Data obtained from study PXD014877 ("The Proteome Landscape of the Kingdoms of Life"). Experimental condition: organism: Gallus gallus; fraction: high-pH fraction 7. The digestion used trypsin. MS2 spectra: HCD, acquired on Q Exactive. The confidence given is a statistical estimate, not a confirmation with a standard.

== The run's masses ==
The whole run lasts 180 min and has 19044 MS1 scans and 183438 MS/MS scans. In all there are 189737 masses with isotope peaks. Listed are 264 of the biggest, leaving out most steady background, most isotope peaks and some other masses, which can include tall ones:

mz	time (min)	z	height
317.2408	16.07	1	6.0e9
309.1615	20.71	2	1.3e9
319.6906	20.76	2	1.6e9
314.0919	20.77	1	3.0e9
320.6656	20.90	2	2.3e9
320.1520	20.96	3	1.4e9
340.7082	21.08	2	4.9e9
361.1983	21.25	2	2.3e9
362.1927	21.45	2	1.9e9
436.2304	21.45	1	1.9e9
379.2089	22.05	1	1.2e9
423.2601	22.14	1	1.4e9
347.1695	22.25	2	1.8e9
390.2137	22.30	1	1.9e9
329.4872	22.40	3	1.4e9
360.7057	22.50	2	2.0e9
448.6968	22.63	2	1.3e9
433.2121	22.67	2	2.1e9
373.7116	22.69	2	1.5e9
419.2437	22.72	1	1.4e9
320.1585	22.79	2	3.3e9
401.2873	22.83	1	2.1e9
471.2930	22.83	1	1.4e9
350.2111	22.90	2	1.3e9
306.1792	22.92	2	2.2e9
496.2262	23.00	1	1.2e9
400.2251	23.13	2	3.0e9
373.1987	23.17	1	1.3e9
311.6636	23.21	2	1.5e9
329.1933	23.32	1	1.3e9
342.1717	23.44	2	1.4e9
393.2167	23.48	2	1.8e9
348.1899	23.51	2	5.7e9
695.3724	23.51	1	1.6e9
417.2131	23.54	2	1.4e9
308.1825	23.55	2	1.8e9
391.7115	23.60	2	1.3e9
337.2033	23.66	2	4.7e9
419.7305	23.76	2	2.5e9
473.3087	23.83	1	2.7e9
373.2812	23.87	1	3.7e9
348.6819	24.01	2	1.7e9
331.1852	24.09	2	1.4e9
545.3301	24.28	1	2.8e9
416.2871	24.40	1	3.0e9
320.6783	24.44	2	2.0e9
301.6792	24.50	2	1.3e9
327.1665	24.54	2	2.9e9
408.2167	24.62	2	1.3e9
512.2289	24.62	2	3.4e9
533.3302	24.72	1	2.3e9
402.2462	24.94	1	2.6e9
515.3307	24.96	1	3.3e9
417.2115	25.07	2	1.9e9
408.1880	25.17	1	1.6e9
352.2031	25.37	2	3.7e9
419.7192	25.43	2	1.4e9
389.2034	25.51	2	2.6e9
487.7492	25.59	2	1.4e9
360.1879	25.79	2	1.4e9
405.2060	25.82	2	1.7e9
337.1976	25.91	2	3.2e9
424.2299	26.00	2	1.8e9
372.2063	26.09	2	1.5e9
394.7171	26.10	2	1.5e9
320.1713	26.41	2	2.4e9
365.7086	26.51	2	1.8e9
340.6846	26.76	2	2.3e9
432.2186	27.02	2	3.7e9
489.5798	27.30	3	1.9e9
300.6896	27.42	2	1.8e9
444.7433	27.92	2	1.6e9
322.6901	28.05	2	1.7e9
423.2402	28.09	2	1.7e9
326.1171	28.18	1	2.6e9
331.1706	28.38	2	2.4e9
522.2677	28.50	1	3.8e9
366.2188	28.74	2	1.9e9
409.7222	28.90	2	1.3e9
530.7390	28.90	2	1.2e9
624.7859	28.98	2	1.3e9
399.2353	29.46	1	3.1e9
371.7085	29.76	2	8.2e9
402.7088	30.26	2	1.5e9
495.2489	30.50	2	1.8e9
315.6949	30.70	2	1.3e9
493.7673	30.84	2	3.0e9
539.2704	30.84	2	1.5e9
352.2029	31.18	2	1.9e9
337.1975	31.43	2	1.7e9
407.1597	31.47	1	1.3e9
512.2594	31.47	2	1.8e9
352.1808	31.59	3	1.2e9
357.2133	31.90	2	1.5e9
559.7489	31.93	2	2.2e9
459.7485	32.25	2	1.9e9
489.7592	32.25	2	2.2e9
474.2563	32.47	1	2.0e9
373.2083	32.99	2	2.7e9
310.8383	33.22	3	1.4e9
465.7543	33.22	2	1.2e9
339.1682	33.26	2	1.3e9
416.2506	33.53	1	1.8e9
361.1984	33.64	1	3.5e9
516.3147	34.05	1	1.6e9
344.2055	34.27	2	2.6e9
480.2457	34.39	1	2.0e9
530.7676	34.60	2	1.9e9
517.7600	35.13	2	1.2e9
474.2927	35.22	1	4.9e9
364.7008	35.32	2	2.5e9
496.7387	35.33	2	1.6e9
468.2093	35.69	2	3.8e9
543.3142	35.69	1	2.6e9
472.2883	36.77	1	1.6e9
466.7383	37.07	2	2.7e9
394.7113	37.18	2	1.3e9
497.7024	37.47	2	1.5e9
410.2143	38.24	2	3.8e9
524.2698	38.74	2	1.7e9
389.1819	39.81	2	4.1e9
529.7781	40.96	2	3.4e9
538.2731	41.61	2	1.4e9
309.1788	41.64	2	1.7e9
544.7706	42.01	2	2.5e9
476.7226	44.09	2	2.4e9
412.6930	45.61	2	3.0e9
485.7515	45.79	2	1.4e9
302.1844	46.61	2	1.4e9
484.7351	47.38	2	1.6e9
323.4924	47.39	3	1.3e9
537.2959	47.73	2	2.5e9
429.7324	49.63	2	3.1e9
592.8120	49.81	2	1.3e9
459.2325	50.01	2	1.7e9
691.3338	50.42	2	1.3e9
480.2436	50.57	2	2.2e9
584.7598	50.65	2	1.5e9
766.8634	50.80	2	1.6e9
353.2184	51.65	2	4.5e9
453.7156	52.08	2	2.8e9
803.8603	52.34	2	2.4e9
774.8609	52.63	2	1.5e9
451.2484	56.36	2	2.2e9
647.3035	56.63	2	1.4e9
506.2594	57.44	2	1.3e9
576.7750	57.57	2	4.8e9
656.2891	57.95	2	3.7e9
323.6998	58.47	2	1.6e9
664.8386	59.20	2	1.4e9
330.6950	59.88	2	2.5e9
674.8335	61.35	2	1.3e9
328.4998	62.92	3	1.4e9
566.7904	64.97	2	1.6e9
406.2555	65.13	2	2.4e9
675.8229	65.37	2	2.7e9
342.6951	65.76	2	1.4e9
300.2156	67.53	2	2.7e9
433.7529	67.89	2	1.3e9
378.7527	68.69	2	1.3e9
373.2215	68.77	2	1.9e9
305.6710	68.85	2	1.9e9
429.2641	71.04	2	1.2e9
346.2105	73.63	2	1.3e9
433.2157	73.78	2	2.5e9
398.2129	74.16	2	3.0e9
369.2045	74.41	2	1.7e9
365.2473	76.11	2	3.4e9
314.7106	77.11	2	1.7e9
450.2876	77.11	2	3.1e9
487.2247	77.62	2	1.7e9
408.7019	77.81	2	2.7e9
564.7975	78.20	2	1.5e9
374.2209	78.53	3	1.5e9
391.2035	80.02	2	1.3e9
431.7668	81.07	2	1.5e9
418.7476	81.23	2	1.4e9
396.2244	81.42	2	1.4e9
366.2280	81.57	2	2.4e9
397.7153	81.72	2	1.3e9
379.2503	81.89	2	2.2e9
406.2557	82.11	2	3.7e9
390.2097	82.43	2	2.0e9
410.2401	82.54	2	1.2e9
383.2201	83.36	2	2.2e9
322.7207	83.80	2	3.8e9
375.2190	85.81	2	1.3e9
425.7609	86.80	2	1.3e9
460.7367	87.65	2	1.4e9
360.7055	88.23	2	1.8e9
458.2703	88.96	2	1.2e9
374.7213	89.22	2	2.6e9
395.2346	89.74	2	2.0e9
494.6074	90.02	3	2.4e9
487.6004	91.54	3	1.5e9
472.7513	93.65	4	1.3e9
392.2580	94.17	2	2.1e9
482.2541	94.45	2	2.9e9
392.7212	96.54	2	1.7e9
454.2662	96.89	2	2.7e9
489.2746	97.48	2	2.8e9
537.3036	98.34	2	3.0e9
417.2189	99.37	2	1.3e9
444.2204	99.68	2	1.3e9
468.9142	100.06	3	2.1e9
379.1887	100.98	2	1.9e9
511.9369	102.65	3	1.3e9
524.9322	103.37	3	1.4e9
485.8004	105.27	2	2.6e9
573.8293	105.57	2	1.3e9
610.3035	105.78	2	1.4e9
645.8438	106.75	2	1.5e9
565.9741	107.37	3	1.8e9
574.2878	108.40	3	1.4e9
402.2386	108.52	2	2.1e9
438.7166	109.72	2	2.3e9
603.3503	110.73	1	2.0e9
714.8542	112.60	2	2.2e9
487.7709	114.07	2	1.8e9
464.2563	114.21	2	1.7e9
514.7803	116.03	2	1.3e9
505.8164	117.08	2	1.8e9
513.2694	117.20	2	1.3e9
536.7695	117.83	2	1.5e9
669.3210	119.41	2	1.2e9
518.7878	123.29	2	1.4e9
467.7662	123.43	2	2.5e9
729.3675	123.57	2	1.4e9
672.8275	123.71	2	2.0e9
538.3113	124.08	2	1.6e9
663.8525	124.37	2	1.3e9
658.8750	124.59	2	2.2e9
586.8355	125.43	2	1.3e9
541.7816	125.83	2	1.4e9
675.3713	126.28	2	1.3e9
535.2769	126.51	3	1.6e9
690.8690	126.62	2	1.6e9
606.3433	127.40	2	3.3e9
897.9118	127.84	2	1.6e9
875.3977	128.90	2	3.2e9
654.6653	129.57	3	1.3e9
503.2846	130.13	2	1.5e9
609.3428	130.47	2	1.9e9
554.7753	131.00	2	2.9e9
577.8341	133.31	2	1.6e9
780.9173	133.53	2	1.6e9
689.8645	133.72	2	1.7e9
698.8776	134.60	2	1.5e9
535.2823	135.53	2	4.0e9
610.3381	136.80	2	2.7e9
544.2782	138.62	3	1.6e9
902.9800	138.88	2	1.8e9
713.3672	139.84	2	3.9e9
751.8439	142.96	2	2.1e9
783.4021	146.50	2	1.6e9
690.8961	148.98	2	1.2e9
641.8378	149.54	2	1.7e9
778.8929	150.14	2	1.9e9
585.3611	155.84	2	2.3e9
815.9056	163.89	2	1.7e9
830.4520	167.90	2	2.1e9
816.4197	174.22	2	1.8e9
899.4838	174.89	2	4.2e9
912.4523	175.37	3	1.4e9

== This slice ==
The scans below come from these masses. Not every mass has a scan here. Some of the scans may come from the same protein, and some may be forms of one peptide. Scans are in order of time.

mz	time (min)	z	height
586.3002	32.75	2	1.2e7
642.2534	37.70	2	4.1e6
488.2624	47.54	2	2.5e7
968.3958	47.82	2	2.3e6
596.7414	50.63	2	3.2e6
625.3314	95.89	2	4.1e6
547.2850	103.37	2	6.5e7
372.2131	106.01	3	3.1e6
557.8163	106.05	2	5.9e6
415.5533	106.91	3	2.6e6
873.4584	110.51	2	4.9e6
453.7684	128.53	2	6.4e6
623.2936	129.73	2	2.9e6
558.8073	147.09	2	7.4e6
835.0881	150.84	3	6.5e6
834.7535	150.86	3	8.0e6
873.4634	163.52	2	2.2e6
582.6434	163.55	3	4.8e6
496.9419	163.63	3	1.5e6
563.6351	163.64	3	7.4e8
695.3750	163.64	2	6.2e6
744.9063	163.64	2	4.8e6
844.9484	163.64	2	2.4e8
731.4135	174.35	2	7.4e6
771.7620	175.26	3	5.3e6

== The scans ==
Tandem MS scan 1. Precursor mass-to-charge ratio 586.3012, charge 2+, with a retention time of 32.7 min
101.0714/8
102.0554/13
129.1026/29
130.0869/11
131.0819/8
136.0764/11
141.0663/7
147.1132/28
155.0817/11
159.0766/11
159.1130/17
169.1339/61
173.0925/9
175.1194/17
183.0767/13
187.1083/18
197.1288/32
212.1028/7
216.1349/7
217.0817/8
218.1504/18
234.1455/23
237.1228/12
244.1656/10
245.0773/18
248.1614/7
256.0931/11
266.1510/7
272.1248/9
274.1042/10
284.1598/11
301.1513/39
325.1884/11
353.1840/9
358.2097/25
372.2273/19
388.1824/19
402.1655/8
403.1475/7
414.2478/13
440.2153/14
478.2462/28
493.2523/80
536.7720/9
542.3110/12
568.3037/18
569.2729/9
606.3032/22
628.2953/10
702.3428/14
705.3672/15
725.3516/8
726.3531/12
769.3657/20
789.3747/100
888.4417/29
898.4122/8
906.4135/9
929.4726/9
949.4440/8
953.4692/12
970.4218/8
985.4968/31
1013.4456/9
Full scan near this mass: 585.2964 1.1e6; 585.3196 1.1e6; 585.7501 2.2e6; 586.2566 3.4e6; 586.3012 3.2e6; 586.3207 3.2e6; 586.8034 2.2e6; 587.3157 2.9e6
Candidates: {"VSPVSSQEPNK": "99%"}
Peak annotations: y_1 (147.1132); y_3 (358.2097); y_6 (702.3428); y_7 (789.3747); y_8 (888.4417); y_9 (985.4968); y_9++ (493.2523); y_10++ (536.7720); b_2 (187.1083); b_3 (284.1598); y_1-H2O (129.1026); y_1-NH3 (130.0869); b_3-H2O (266.1510); a_2 (159.1130); int. PVSSQE (628.2953); immonium Q (101.0714); immonium E (102.0554)

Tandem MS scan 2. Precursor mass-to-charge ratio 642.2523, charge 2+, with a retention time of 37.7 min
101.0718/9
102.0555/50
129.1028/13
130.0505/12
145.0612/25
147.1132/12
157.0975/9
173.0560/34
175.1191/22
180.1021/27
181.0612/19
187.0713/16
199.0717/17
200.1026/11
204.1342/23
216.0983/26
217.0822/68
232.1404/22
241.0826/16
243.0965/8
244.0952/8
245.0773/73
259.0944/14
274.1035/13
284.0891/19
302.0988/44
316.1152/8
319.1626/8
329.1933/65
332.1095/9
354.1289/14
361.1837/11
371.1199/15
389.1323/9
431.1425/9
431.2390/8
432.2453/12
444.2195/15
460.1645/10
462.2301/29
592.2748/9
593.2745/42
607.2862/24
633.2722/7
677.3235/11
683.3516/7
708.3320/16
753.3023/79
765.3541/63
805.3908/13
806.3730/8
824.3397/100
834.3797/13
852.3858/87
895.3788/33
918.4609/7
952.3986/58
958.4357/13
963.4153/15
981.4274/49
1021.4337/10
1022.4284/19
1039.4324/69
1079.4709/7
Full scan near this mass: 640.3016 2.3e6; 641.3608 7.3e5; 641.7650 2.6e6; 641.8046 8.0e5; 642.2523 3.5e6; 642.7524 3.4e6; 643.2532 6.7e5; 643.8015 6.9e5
Candidates: {"DESGAAC[Carbamidomethyl]MTEGR": "99%"}
Peak annotations: y_1 (175.1191); y_2 (232.1404); y_3 (361.1837); y_4 (462.2301); y_5 (593.2745); y_6 (753.3023); y_7 (824.3397); y_8 (895.3788); y_9 (952.3986); y_10 (1039.4324); b_2 (245.0773); b_3 (332.1095); b_4 (389.1323); b_5 (460.1645); y_4-H2O (444.2195); b_4-H2O (371.1199); a_2 (217.0822); int. SG (145.0612); int. EG (187.0713); int. GAA (200.1026); int. SGA (216.0983); int. ESG (274.1035); immonium E (102.0555)

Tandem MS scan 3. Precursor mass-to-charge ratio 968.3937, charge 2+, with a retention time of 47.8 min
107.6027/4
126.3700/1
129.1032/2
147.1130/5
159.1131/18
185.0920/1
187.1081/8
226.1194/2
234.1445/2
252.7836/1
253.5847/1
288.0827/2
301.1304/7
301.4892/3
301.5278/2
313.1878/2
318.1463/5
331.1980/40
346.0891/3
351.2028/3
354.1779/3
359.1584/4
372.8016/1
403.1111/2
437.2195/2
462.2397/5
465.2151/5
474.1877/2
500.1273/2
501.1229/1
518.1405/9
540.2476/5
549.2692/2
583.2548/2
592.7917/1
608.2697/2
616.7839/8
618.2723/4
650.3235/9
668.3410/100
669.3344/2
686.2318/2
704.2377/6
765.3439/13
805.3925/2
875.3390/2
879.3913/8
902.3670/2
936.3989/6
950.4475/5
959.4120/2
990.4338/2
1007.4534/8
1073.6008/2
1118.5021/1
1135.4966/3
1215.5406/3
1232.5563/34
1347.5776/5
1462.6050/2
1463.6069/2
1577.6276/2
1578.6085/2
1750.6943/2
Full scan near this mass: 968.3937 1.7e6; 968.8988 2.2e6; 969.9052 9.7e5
Candidates: {"SVGDDDDPQQNDTSMPSK": "99%"}
Peak annotations: y_1 (147.1130); y_2 (234.1445); y_3 (331.1980); y_4 (462.2397); y_5 (549.2692); y_6 (650.3235); y_7 (765.3439); y_8 (879.3913); y_9 (1007.4534); y_10 (1135.4966); y_11 (1232.5563); y_11++ (616.7839); y_12 (1347.5776); y_13 (1462.6050); y_14 (1577.6276); y_16++ (875.3390); b_2 (187.1081); b_4 (359.1584); b_5 (474.1877); b_7 (704.2377); y_1-H2O (129.1032); y_3-H2O (313.1878); y_9-NH3 (990.4338); y_11-NH3 (1215.5406); y_11-NH3++ (608.2697); b_3-H2O (226.1194); b_7-H2O (686.2318); a_2 (159.1131); int. PS (185.0920); int. GDD (288.0827); int. DDD (346.0891); int. PQQ (354.1779); int. GDDD (403.1111); y_13 13C (1463.6069)

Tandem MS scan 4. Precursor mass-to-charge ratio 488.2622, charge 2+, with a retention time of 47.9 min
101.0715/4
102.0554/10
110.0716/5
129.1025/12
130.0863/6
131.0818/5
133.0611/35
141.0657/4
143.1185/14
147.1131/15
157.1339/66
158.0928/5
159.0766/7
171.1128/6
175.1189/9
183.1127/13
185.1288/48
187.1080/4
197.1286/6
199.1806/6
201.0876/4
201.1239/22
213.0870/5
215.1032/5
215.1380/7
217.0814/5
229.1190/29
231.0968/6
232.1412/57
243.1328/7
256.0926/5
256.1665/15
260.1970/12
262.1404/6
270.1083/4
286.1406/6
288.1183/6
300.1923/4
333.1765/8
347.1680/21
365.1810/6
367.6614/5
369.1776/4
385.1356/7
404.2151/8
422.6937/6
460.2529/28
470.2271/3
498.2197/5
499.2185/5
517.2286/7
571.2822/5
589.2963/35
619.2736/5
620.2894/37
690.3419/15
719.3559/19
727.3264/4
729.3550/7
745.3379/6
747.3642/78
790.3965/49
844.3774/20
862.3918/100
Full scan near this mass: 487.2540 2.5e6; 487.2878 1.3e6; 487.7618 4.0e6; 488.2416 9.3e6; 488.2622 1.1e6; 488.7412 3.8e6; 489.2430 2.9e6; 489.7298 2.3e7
Candidates: unassigned

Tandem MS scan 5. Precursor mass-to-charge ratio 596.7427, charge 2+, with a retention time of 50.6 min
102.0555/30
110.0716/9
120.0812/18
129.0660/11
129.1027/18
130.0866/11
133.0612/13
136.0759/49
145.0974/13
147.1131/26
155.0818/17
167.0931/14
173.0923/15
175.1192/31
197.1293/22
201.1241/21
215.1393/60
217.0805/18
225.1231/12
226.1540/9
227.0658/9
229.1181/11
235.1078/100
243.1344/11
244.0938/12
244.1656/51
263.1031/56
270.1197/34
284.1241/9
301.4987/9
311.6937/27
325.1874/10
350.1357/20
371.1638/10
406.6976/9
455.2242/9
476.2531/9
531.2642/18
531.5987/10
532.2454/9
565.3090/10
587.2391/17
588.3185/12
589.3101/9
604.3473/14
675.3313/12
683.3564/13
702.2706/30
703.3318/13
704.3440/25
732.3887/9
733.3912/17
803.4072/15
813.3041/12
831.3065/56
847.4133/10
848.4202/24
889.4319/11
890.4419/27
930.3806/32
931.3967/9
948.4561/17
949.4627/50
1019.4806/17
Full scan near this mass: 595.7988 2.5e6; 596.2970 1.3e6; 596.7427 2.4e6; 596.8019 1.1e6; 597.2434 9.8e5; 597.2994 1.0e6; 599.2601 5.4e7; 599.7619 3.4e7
Candidates: {"DFVEDDTTH[Carbamidomethyl]G": "70%"}
Peak annotations: y_2 (270.1197); y_3 (371.1638); y_5 (587.2391); y_6 (702.2706); y_7 (831.3065); y_8 (930.3806); b_2 (263.1031); y_7-H2O (813.3041); a_2 (235.1078); immonium E (102.0555); immonium H (110.0716); immonium F (120.0812)

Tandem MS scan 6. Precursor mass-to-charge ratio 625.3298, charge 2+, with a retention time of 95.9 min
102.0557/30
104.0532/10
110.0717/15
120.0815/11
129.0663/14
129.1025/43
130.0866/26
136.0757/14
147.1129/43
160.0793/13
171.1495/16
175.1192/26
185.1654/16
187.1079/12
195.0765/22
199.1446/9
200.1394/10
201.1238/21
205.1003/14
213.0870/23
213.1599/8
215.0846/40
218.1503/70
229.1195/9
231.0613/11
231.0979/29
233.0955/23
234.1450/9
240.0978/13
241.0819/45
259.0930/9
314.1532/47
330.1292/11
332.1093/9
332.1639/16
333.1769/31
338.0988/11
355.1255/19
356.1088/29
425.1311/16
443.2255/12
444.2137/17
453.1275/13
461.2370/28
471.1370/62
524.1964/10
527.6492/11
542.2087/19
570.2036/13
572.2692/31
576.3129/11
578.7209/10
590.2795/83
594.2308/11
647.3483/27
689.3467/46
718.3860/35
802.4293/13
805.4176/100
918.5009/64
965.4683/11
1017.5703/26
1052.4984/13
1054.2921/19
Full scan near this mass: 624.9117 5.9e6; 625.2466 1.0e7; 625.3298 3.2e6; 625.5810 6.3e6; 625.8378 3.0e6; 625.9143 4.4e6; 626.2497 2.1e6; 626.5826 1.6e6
Candidates: {"MTVLSAAQSVSR": "99%"}
Peak annotations: y_1 (175.1192); y_5 (576.3129); y_6 (647.3483); y_7 (718.3860); y_8 (805.4176); y_9 (918.5009); y_10 (1017.5703); b_2 (233.0955); b_3 (332.1639); b_2-H2O (215.0846); b_3-H2O (314.1532); a_2 (205.1003); immonium M (104.0532)

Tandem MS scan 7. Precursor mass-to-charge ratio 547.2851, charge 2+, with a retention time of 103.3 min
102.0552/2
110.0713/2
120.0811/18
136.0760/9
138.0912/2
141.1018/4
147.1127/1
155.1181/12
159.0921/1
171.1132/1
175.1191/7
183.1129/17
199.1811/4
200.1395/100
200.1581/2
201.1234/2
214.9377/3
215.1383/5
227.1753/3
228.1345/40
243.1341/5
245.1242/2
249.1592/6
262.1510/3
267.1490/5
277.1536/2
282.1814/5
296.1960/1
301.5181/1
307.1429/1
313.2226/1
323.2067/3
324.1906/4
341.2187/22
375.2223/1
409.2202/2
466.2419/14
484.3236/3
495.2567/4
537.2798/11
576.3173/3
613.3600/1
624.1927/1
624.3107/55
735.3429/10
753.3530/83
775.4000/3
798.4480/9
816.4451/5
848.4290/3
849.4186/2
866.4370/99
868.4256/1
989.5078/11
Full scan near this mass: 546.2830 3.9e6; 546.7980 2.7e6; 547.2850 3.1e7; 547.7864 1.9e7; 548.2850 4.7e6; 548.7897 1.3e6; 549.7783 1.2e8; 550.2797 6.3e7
Candidates: {"NLLESAGFSR": "99%"}
Peak annotations: y_1 (175.1191); y_2 (262.1510); y_3 (409.2202); y_4 (466.2419); y_5 (537.2798); y_6 (624.3107); y_7 (753.3530); y_8 (866.4370); b_2 (228.1345); b_3 (341.2187); y_2-NH3 (245.1242); y_7-H2O (735.3429); y_8-H2O (848.4290); y_8-NH3 (849.4186); b_3-H2O (323.2067); b_3-NH3 (324.1906); a_2 (200.1395); a_3 (313.2226); int. LL-CO (199.1811); int. LE-CO (215.1383); int. LL (227.1753); int. LE (243.1341); immonium E (102.0552); immonium F (120.0811)

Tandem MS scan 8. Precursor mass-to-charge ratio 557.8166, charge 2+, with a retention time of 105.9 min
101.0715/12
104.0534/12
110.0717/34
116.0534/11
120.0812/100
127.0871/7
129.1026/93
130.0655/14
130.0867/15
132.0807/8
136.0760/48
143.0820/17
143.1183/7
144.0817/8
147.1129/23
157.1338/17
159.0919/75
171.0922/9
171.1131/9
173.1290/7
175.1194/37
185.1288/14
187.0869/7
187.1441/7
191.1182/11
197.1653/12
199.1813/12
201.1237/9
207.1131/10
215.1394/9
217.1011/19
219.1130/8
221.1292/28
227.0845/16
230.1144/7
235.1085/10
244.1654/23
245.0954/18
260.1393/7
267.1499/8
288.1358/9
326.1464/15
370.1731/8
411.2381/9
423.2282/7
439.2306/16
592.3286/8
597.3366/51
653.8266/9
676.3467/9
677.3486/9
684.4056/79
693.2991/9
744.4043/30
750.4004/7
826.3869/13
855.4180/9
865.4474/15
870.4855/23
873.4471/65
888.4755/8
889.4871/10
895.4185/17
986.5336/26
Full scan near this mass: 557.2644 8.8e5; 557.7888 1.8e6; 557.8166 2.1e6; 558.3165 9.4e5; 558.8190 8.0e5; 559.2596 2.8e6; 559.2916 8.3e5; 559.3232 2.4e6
Candidates: {"KIEFPLPDR": "95%"}
Peak annotations: y_1 (175.1194); y_5 (597.3366); y_6 (744.4043); y_7 (873.4471); y_8 (986.5336); y_3-NH3 (370.1731); immonium F (120.0812)

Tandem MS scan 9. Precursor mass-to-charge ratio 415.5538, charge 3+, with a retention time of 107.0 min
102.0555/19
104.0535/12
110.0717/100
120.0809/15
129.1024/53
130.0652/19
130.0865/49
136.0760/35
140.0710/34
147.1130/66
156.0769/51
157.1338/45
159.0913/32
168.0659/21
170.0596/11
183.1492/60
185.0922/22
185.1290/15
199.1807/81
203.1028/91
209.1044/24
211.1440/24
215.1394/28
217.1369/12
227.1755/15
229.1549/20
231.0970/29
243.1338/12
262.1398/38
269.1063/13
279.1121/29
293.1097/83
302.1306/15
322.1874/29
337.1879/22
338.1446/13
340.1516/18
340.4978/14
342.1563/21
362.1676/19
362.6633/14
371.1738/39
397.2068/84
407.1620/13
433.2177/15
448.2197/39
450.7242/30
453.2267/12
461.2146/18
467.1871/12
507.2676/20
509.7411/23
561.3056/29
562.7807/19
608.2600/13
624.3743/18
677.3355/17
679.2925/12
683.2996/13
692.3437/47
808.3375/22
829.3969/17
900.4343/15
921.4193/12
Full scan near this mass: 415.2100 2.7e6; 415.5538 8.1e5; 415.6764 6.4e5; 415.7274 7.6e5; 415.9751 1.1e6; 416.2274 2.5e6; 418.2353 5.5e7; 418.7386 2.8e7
Candidates: {"LLPLEAHEWH": "95%"}
Peak annotations: y_1 (156.0769); y_2 (342.1563); y_4 (608.2600); y_5 (679.2925); y_5++ (340.1516); y_6 (808.3375); y_7 (921.4193); y_7++ (461.2146); y_8++ (509.7411); b_2 (227.1755); a_2 (199.1807); int. EAH (338.1446); int. EAHE (467.1871); immonium E (102.0555); immonium H (110.0717); immonium W (159.0913)

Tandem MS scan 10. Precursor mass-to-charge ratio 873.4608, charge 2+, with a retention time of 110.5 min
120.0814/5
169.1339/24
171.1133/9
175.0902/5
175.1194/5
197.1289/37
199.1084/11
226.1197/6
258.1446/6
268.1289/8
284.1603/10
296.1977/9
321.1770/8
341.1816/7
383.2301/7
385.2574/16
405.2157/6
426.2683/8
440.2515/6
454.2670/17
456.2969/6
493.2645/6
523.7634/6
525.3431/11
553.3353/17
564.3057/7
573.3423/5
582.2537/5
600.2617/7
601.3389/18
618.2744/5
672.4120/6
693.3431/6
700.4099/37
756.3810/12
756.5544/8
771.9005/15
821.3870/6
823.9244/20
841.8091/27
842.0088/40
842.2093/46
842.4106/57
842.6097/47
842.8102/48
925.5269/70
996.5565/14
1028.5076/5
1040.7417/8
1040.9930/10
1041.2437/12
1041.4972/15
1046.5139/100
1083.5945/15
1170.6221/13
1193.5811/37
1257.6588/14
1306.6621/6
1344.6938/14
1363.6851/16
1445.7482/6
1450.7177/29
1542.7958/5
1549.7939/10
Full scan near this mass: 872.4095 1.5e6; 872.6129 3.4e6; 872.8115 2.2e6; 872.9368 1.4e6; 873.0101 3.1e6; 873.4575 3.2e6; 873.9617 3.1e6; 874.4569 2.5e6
Candidates: {"VPVSGLFPQQEATASSK": "99%"}
Peak annotations: y_3 (321.1770); y_5 (493.2645); y_6 (564.3057); y_7 (693.3431); y_10 (1046.5139); y_10++ (523.7634); y_11 (1193.5811); y_12 (1306.6621); y_13 (1363.6851); y_14 (1450.7177); y_15 (1549.7939); y_16++ (823.9244); b_2 (197.1289); b_3 (296.1977); b_4 (383.2301); b_5 (440.2515); b_6 (553.3353); b_7 (700.4099); b_9 (925.5269); y_10-H2O (1028.5076); a_2 (169.1339); a_6 (525.3431); a_7 (672.4120); int. GL (171.1133); int. PQ (226.1197); int. SGL (258.1446); int. PVS (284.1603); int. PVSG (341.1816); int. SGLF (405.2157); int. PVSGL (454.2670); int. PVSGLF (601.3389); immonium F (120.0814)

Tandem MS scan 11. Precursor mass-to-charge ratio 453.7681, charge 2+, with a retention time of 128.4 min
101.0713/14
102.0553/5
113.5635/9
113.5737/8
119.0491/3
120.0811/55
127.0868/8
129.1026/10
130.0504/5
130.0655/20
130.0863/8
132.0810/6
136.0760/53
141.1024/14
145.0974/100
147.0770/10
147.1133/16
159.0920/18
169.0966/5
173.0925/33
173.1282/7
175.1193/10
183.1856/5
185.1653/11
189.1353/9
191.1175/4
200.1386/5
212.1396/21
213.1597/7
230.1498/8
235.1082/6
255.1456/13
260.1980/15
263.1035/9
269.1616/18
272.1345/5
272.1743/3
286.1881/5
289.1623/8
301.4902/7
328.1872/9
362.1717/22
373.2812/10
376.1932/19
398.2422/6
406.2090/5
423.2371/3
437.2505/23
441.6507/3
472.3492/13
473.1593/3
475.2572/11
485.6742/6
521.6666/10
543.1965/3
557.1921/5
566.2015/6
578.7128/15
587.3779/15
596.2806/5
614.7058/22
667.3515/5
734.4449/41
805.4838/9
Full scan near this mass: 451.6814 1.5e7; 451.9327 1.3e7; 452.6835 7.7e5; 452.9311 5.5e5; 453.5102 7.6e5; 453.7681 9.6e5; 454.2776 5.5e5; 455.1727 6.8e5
Candidates: {"TAFDVLLK": "99%"}
Peak annotations: y_1 (147.1133); y_2 (260.1980); y_3 (373.2812); y_4 (472.3492); y_5 (587.3779); y_6 (734.4449); y_7 (805.4838); b_2 (173.0925); y_1-H2O (129.1026); y_1-NH3 (130.0863); a_2 (145.0974); int. DVL (328.1872); int. FDV (362.1717); int. FDVL (475.2572); immonium F (120.0811)

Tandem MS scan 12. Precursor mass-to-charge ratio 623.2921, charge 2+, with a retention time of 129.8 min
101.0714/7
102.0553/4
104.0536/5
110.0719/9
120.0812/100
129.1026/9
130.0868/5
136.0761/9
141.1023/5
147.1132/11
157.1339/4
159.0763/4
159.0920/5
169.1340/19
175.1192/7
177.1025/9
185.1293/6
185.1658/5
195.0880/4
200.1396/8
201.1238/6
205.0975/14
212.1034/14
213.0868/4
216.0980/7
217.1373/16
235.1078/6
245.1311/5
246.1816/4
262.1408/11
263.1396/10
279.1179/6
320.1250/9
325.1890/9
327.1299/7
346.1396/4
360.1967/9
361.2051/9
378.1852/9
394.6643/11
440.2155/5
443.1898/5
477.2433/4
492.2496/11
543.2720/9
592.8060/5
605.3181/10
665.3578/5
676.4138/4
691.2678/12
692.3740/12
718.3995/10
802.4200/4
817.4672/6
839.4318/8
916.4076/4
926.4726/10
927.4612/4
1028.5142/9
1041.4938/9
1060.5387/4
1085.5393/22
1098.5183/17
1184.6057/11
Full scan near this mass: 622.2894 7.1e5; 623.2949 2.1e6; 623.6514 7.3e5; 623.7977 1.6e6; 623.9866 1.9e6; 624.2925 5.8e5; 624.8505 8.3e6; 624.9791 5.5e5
Candidates: {"FGDSFSLMVDK": "99%"}
Peak annotations: y_1 (147.1132); y_2 (262.1408); y_3 (361.2051); y_4 (492.2496); y_7 (839.4318); y_8 (926.4726); y_9 (1041.4938); y_10 (1098.5183); b_2 (205.0975); b_3 (320.1250); y_1-H2O (129.1026); y_1-NH3 (130.0868); a_2 (177.1025); immonium M (104.0536); immonium F (120.0812)

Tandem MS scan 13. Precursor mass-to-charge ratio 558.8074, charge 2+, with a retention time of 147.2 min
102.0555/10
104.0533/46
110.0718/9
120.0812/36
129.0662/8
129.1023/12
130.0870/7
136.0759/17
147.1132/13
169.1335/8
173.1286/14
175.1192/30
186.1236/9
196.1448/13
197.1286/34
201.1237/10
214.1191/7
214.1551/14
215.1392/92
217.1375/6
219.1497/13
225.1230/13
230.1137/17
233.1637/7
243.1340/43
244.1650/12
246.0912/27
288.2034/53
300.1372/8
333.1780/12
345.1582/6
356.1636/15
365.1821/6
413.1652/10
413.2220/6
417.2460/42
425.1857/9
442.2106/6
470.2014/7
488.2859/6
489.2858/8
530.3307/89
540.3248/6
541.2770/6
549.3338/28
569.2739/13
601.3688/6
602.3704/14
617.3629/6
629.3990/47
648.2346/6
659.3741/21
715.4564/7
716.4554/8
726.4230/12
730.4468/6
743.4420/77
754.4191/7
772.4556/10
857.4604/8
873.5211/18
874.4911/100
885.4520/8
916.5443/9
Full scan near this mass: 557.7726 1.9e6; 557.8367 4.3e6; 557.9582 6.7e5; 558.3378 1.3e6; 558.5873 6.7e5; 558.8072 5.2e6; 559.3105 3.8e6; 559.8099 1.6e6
Candidates: {"ELMNVLELR": "99%"}
Peak annotations: y_1 (175.1192); y_2 (288.2034); y_3 (417.2460); y_4 (530.3307); y_5 (629.3990); y_6 (743.4420); y_7 (874.4911); b_2 (243.1340); y_7-NH3 (857.4604); b_2-H2O (225.1230); b_3-H2O (356.1636); b_5-H2O (569.2739); a_1 (102.0555); a_2 (215.1392); int. NV-CO (186.1236); int. NV (214.1191); int. MN (246.0912); int. MNV (345.1582); immonium M (104.0533)

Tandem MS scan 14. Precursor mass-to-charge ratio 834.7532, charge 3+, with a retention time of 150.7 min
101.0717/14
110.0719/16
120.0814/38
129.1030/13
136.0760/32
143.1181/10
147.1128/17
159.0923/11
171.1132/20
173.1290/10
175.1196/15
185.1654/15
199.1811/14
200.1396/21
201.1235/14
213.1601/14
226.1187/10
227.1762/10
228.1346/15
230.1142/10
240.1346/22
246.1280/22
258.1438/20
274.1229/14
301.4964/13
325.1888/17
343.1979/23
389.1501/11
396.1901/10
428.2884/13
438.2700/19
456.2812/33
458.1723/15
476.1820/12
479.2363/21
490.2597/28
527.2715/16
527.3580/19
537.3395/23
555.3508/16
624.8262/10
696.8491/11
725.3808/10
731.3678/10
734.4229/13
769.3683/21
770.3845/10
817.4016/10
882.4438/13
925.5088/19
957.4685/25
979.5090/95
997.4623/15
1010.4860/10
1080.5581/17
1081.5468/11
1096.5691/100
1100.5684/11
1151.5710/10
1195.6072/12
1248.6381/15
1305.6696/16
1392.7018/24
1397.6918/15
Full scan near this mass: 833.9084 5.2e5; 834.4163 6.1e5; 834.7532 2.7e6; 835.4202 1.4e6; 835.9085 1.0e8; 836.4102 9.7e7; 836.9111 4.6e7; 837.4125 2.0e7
Candidates: {"IGSLYDDVFVSGPATPLNQGGHTR as its M+1 isotope": "99%"}
Peak annotations: y_1 (175.1196); y_5 (527.2715); y_7 (769.3683); y_8 (882.4438); y_9 (979.5090); y_9++ (490.2597); y_10 (1080.5581); y_12 (1248.6381); y_12++ (624.8262); y_13 (1305.6696); y_14 (1392.7018); y_14++ (696.8491); b_2 (171.1132); b_3 (258.1438); b_9 (1010.4860); b_3-H2O (240.1346); a_2 (143.1181); int. GPA (226.1187); int. PLN (325.1888); immonium Q (101.0717); immonium H (110.0719); immonium F (120.0814); immonium Y (136.0760)

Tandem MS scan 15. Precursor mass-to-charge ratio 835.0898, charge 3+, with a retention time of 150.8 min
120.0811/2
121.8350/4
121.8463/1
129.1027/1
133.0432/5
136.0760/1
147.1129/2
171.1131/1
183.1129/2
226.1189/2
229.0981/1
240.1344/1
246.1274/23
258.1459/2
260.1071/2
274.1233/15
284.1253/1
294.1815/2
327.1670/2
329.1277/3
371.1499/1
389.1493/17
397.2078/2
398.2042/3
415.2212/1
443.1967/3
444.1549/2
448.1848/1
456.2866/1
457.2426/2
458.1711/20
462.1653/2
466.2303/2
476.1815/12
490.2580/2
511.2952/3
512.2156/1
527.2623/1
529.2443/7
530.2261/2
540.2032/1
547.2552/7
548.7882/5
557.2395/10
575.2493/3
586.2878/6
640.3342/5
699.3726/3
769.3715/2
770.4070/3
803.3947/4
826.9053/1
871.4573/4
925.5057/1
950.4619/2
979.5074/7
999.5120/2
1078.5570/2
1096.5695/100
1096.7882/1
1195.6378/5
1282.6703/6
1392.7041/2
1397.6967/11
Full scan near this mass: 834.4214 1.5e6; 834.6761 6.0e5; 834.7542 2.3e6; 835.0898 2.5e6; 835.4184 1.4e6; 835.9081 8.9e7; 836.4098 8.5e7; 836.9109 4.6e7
Candidates: {"IGSLYDDVFVSGPATPLNQGGHTR as its M+2 isotope": "90%"}
Peak annotations: y_7 (769.3715); y_9 (979.5074); y_9++ (490.2580); y_14 (1392.7041); b_2 (171.1131); b_3 (258.1459); b_3-H2O (240.1344); immonium F (120.0811); immonium Y (136.0760)

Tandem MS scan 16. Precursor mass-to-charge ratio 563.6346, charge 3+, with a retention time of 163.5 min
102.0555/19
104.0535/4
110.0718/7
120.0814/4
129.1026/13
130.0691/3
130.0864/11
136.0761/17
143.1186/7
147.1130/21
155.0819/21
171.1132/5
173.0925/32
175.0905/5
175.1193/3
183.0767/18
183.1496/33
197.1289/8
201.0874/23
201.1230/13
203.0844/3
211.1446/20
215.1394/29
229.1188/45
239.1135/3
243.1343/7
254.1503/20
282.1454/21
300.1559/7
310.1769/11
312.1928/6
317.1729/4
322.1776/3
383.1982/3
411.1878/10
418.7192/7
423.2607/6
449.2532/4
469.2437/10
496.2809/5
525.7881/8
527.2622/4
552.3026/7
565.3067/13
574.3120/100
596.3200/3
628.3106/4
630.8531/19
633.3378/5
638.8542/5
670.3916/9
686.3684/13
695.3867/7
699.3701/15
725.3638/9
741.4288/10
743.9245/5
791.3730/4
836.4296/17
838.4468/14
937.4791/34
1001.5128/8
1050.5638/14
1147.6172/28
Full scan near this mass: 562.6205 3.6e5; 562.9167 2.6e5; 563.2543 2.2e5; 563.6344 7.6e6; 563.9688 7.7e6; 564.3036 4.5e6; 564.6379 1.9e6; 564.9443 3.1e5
Candidates: {"EAVELPLTHFELYK": "99%"}
Peak annotations: y_1 (147.1130); y_2 (310.1769); y_3 (423.2607); y_4 (552.3026); y_5 (699.3701); y_6 (836.4296); y_6++ (418.7192); y_7 (937.4791); y_7++ (469.2437); y_8 (1050.5638); y_8++ (525.7881); y_9 (1147.6172); y_9++ (574.3120); y_10++ (630.8531); b_2 (201.0874); b_3 (300.1559); y_1-H2O (129.1026); y_1-NH3 (130.0864); y_9-H2O++ (565.3067); y_11-H2O++ (686.3684); b_2-H2O (183.0767); b_3-H2O (282.1454); b_4-H2O (411.1878); a_1 (102.0555); a_2 (173.0925); int. AV-CO (143.1186); int. AV (171.1132); int. LP-CO (183.1496); int. LT-H2O (197.1289); int. VE-CO (201.1230); int. LP (211.1446); int. LT (215.1394); int. VE (229.1188); int. TH (239.1135); int. EL (243.1343); int. PLT (312.1928); int. PLTH (449.2532); int. HFEL (527.2622); int. PLTHF (596.3200); int. PLTHFE (725.3638); immonium H (110.0718); immonium F (120.0814); immonium Y (136.0761)

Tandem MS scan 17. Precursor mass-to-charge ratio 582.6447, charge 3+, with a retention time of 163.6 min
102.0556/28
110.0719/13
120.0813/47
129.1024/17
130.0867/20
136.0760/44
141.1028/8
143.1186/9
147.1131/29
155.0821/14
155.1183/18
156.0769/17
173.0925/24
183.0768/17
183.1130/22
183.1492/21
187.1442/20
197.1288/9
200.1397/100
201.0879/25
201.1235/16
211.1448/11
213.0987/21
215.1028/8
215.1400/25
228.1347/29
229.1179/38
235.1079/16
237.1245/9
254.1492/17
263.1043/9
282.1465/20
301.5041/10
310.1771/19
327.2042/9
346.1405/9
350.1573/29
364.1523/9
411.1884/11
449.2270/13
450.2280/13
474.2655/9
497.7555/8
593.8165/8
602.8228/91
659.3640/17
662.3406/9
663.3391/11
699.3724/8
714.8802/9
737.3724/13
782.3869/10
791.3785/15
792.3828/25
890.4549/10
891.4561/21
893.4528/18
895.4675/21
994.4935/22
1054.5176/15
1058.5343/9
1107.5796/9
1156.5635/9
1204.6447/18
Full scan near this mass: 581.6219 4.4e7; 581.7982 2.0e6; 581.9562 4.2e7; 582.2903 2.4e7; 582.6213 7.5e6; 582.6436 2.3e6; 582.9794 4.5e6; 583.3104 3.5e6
Against scan 16, the neutral mass is about 57.03 Da heavier. The peaks in common include scan 16's b_2, y_1, y_2 and y_5. Shifted by that mass, divided by the ion's charge: that scan's y_6 to 893.4528, y_7 to 994.4935, y_7++ to 497.7555, y_8 to 1107.5796, y_9 to 1204.6447.
Candidates: {"EAVELPLTH[Carbamidomethyl]FELYK": "90%"}
Peak annotations: y_1 (147.1131); y_2 (310.1771); y_5 (699.3724); y_6 (893.4528); y_7 (994.4935); y_7++ (497.7555); y_8 (1107.5796); y_9 (1204.6447); y_9++ (602.8228); y_10++ (659.3640); b_2 (201.0879); b_11++ (662.3406); y_1-H2O (129.1024); y_1-NH3 (130.0867); y_9-H2O++ (593.8165); y_11-H2O++ (714.8802); b_2-H2O (183.0768); b_3-H2O (282.1465); b_4-H2O (411.1884); a_1 (102.0556); a_2 (173.0925); int. LP-CO (183.1492); int. LT-CO (187.1442); int. LT-H2O (197.1288); int. VE-CO (201.1235); int. LP (211.1448); int. LT (215.1400); int. VE (229.1179); int. PLTH[Carbamidomethyl]FE (782.3869); immonium H (110.0719); immonium F (120.0813); immonium Y (136.0760)

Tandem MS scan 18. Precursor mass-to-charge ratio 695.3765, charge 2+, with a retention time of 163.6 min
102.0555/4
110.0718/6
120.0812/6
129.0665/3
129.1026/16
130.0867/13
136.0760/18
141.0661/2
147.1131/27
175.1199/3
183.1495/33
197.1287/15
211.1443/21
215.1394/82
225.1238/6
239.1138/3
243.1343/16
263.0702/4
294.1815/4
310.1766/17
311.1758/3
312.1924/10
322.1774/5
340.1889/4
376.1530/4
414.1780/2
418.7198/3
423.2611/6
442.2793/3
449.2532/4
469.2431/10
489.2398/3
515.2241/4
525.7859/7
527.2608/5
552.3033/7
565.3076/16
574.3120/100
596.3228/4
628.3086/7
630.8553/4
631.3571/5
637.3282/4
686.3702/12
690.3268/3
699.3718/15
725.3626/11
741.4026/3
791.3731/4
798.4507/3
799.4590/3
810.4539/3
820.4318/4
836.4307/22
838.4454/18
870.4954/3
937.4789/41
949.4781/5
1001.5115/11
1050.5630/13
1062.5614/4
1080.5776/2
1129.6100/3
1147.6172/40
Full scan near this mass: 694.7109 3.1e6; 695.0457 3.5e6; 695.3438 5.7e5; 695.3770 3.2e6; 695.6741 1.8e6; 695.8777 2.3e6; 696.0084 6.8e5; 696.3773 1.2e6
Relative to scan 16, this peptide measures about 299.14 Da lighter. The two peak together, so the shorter may have broken off the longer in the ion source. Recurring here: scan 16's y_6++, y_7, y_7++, y_8, y_8++, y_9, y_9++ and y_10++.
Candidates: {"ELPLTHFELYK": "99%"}
Peak annotations: y_1 (147.1131); y_2 (310.1766); y_3 (423.2611); y_4 (552.3033); y_5 (699.3718); y_6 (836.4307); y_6++ (418.7198); y_7 (937.4789); y_7++ (469.2431); y_8 (1050.5630); y_8++ (525.7859); y_9 (1147.6172); y_9++ (574.3120); y_10++ (630.8553); b_2 (243.1343); b_3 (340.1889); b_7 (838.4454); b_9 (1080.5776); y_1-H2O (129.1026); y_1-NH3 (130.0867); y_9-H2O (1129.6100); y_9-H2O++ (565.3076); b_2-H2O (225.1238); b_3-H2O (322.1774); b_7-H2O (820.4318); b_8-H2O (949.4781); b_9-H2O (1062.5614); a_1 (102.0555); a_2 (215.1394); a_3 (312.1924); a_7 (810.4539); parent-H2O++ (686.3702); int. LP-CO (183.1495); int. LP (211.1443); int. TH (239.1138); int. HFE (414.1780); int. PLTH (449.2532); int. THFE (515.2241); int. HFEL (527.2608); int. PLTHF (596.3228); int. PLTHFE (725.3626); immonium H (110.0718); immonium F (120.0812); immonium Y (136.0760); y_10++ 13C (631.3571)

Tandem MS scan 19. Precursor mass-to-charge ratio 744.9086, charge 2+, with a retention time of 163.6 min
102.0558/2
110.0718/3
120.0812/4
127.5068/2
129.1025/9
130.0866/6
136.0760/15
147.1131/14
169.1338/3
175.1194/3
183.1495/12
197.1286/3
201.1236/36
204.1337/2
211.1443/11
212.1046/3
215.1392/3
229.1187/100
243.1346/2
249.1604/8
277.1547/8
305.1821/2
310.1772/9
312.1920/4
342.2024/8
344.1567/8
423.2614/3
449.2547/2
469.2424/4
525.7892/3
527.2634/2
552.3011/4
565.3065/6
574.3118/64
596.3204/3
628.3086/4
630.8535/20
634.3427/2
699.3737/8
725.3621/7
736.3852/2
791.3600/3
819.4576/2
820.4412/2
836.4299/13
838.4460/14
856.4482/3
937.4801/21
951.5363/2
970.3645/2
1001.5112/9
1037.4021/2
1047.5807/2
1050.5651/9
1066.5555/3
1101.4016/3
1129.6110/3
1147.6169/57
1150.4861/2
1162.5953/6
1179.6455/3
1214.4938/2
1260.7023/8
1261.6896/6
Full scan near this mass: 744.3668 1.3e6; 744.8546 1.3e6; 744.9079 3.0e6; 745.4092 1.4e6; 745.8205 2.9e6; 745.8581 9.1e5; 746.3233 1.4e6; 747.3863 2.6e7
Compared with scan 18, this peptide measures about 99.06 Da heavier. The two peak together, so the shorter may have broken off the longer in the ion source. Recurring here: scan 18's y_6, y_7, y_7++, y_8, y_8++, y_9, y_9++ and y_10++. Moved by the same mass: that scan's b_2 to 342.2024 (b_3 here), b_9 to 1179.6455 (b_10 here).
Candidates: {"VELPLTHFELYK": "99%"}
Peak annotations: y_1 (147.1131); y_2 (310.1772); y_3 (423.2614); y_4 (552.3011); y_5 (699.3737); y_6 (836.4299); y_7 (937.4801); y_7++ (469.2424); y_8 (1050.5651); y_8++ (525.7892); y_9 (1147.6169); y_9++ (574.3118); y_10 (1260.7023); y_10++ (630.8535); b_2 (229.1187); b_3 (342.2024); b_9 (1066.5555); b_10 (1179.6455); y_1-H2O (129.1025); y_1-NH3 (130.0866); y_9-H2O (1129.6110); y_9-H2O++ (565.3065); a_2 (201.1236); int. LP-CO (183.1495); int. LT-H2O (197.1286); int. LP (211.1443); int. LT (215.1392); int. EL (243.1346); int. LY-CO (249.1604); int. LY (277.1547); int. PLT (312.1920); int. PLTH (449.2547); int. HFEL (527.2634); int. PLTHF (596.3204); int. PLTHFE (725.3621); immonium E (102.0558); immonium H (110.0718); immonium F (120.0812); immonium Y (136.0760)

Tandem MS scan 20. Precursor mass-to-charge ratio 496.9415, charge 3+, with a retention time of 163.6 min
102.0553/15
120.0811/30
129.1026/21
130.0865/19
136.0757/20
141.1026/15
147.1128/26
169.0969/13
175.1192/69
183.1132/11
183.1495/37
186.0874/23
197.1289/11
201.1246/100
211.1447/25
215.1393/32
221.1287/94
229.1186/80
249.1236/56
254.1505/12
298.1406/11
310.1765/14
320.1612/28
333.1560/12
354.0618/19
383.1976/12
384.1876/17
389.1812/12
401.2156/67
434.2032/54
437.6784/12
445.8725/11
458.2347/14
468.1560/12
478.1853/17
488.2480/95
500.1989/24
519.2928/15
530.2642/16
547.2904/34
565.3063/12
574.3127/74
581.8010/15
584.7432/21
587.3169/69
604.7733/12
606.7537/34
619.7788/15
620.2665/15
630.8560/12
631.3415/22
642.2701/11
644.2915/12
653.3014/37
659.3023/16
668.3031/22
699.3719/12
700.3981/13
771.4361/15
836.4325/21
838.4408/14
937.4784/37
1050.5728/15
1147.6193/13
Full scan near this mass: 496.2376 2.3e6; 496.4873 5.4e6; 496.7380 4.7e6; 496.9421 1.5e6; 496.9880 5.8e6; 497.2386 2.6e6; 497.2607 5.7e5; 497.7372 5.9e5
The same neutral mass as scan 19, in a different charge state and at about the same time. The peaks in common include that scan's y_2, y_5, y_6, y_7, y_8, y_9, y_9++ and y_10++.
Candidates: {"VELPLTHFELYK": "99%"}
Peak annotations: y_1 (147.1128); y_2 (310.1765); y_5 (699.3719); y_6 (836.4325); y_7 (937.4784); y_8 (1050.5728); y_9 (1147.6193); y_9++ (574.3127); y_10++ (630.8560); b_2 (229.1186); y_1-H2O (129.1026); y_1-NH3 (130.0865); y_9-H2O++ (565.3063); a_2 (201.1246); immonium E (102.0553); immonium F (120.0811); immonium Y (136.0757)

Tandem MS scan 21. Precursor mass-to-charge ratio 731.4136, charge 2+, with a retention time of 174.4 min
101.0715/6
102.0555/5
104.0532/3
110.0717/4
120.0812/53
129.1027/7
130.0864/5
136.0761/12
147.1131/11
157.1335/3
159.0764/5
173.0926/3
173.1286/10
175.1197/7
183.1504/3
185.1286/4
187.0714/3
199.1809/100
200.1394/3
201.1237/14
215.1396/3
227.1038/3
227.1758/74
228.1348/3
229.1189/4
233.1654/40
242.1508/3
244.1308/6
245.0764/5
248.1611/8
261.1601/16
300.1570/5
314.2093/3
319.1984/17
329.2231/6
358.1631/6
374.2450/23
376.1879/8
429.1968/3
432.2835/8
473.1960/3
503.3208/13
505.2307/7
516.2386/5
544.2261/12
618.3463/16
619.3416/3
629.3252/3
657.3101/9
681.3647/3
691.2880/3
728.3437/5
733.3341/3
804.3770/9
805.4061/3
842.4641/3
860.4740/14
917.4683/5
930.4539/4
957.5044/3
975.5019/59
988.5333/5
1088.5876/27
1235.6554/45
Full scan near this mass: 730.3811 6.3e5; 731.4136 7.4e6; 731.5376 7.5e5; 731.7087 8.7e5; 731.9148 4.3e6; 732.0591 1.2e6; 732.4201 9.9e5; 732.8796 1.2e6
Candidates: {"IIFIDEIDAIATK": "99%"}
Peak annotations: y_1 (147.1131); y_2 (248.1611); y_3 (319.1984); y_4 (432.2835); y_5 (503.3208); y_6 (618.3463); y_8 (860.4740); y_9 (975.5019); y_10 (1088.5876); y_11 (1235.6554); b_2 (227.1758); b_3 (374.2450); y_1-H2O (129.1027); y_1-NH3 (130.0864); y_8-H2O (842.4641); a_2 (199.1809); int. AI-CO (157.1335); int. DA-CO (159.0764); int. AT (173.0926); int. AI (185.1286); int. DA (187.0714); int. ID-CO (201.1237); int. ID (229.1189); int. IF-CO (233.1654); int. DE (245.0764); int. IF (261.1601); int. IDA (300.1570); int. IDE (358.1631); int. FID (376.1879); int. EIDA (429.1968); int. FIDE (505.2307); immonium E (102.0555); immonium F (120.0812)

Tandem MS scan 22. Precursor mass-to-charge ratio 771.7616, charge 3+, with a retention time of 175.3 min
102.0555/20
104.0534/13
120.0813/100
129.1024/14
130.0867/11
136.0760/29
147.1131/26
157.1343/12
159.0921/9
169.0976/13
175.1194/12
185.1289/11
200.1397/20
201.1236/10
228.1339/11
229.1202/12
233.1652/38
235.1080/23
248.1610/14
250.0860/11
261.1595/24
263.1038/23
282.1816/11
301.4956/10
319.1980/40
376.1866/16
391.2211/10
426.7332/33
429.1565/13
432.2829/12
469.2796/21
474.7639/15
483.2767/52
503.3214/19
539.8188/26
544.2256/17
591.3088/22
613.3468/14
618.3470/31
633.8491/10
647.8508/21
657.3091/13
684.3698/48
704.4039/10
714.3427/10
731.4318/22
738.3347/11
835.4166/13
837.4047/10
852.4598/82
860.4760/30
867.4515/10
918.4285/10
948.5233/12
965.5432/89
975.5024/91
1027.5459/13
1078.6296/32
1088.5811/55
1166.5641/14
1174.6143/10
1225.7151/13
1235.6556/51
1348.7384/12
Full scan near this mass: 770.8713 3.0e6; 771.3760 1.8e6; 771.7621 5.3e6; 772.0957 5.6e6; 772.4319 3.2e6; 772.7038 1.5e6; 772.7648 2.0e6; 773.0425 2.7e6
Against scan 21, the neutral mass is about 851.45 Da heavier. Shared peaks include scan 21's y_3, y_4, y_5, y_6, y_8, y_9, y_10 and y_11. Moved by the same mass: that scan's b_2 to 1078.6296 (b_10 here).
Candidates: {"LAK[Carbamidomethyl]ENAPAIIFIDEIDAIATK": "65%", "LAKE[Carbamidomethyl]NAPAIIFIDEIDAIATK": "5%"}
Peak annotations (best match): y_1 (147.1131); y_2 (248.1610); y_3 (319.1980); y_4 (432.2829); y_5 (503.3214); y_6 (618.3470); y_7 (731.4318); y_8 (860.4760); y_9 (975.5024); y_10 (1088.5811); y_11 (1235.6556); y_12 (1348.7384); b_2 (185.1289); b_6 (684.3698); b_8 (852.4598); b_8++ (426.7332); b_9 (965.5432); b_9++ (483.2767); b_10 (1078.6296); b_10++ (539.8188); b_11++ (613.3468); y_1-H2O (129.1024); y_1-NH3 (130.0867); b_9-NH3 (948.5233); b_9-NH3++ (474.7639); a_2 (157.1343); int. AP (169.0976); int. ID-CO (201.1236); int. ID (229.1202); int. IF-CO (233.1652); int. IF (261.1595); int. PAI (282.1816); int. FID (376.1866); immonium E (102.0555); immonium F (120.0813)

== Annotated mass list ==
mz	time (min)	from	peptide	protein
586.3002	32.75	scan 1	VSPVSSQEPNK	HIVEP1
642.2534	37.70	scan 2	DESGAAC[Carbamidomethyl]MTEGR	HIVEP1
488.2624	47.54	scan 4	unassigned	-
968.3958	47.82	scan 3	SVGDDDDPQQNDTSMPSK	HIVEP1
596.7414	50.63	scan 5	DFVEDDTTH[Carbamidomethyl]G (uncertain)	SMC3 (or a close relative), if the peptide is right
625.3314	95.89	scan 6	MTVLSAAQSVSR	HIVEP1
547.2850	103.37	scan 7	NLLESAGFSR	SMC3
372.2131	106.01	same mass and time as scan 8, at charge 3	KIEFPLPDR	PSMC4 (or a close relative)
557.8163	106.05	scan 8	KIEFPLPDR	PSMC4 (or a close relative)
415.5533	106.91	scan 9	LLPLEAHEWH	APLF
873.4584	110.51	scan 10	VPVSGLFPQQEATASSK	HIVEP1
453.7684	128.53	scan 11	TAFDVLLK	HIVEP1
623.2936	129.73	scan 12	FGDSFSLMVDK	APLF
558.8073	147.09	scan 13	ELMNVLELR	SMC3
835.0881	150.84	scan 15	IGSLYDDVFVSGPATPLNQGGHTR as its M+2 isotope	HIVEP1
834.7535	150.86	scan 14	IGSLYDDVFVSGPATPLNQGGHTR as its M+1 isotope	HIVEP1
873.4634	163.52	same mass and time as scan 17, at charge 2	EAVELPLTH[Carbamidomethyl]FELYK	PSMC4
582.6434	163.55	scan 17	EAVELPLTH[Carbamidomethyl]FELYK	PSMC4
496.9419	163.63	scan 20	VELPLTHFELYK	PSMC4
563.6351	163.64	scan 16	EAVELPLTHFELYK	PSMC4
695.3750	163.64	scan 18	ELPLTHFELYK	PSMC4
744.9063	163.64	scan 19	VELPLTHFELYK	PSMC4
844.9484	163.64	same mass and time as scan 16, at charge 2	EAVELPLTHFELYK	PSMC4
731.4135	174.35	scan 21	IIFIDEIDAIATK	PSMC4 (or a close relative)
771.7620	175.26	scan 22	LAK[Carbamidomethyl]ENAPAIIFIDEIDAIATK (uncertain)	PSMC4, if the peptide is right

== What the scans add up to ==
- Scans 1, 2, 3, 6, 10, 11, 14 and 15: 7 peptides of Zinc finger protein 40 (HIVEP1, A0A8V0Y7E4). These scans cover residues 226-233, 897-920, 1063-1080, 1181-1191, 1748-1764, 1786-1797 and 2274-2285 of its 2741 residues.
- Scans 7 and 13: 2 peptides of Structural maintenance of chromosomes protein 3 (SMC3, Q9UQE7, Homo sapiens). These scans cover residues 123-132 and 1016-1024 of its 1217 residues. Scan 5 may belong here too.
- Scans 8, 16, 17, 18, 19, 20 and 21: 5 peptides of 26S proteasome regulatory subunit 6B (PSMC4, P43686, Homo sapiens). These scans cover residues 179-192, 261-273 and 330-338 of its 418 residues. 2 of the peptides could also come from a close relative. Scan 22 may belong here too.
- Scans 9 and 12: 2 peptides of Aprataxin and PNKP like factor (APLF, A0A8V0Z417). These scans cover residues 107-116 and 120-130 of its 563 residues.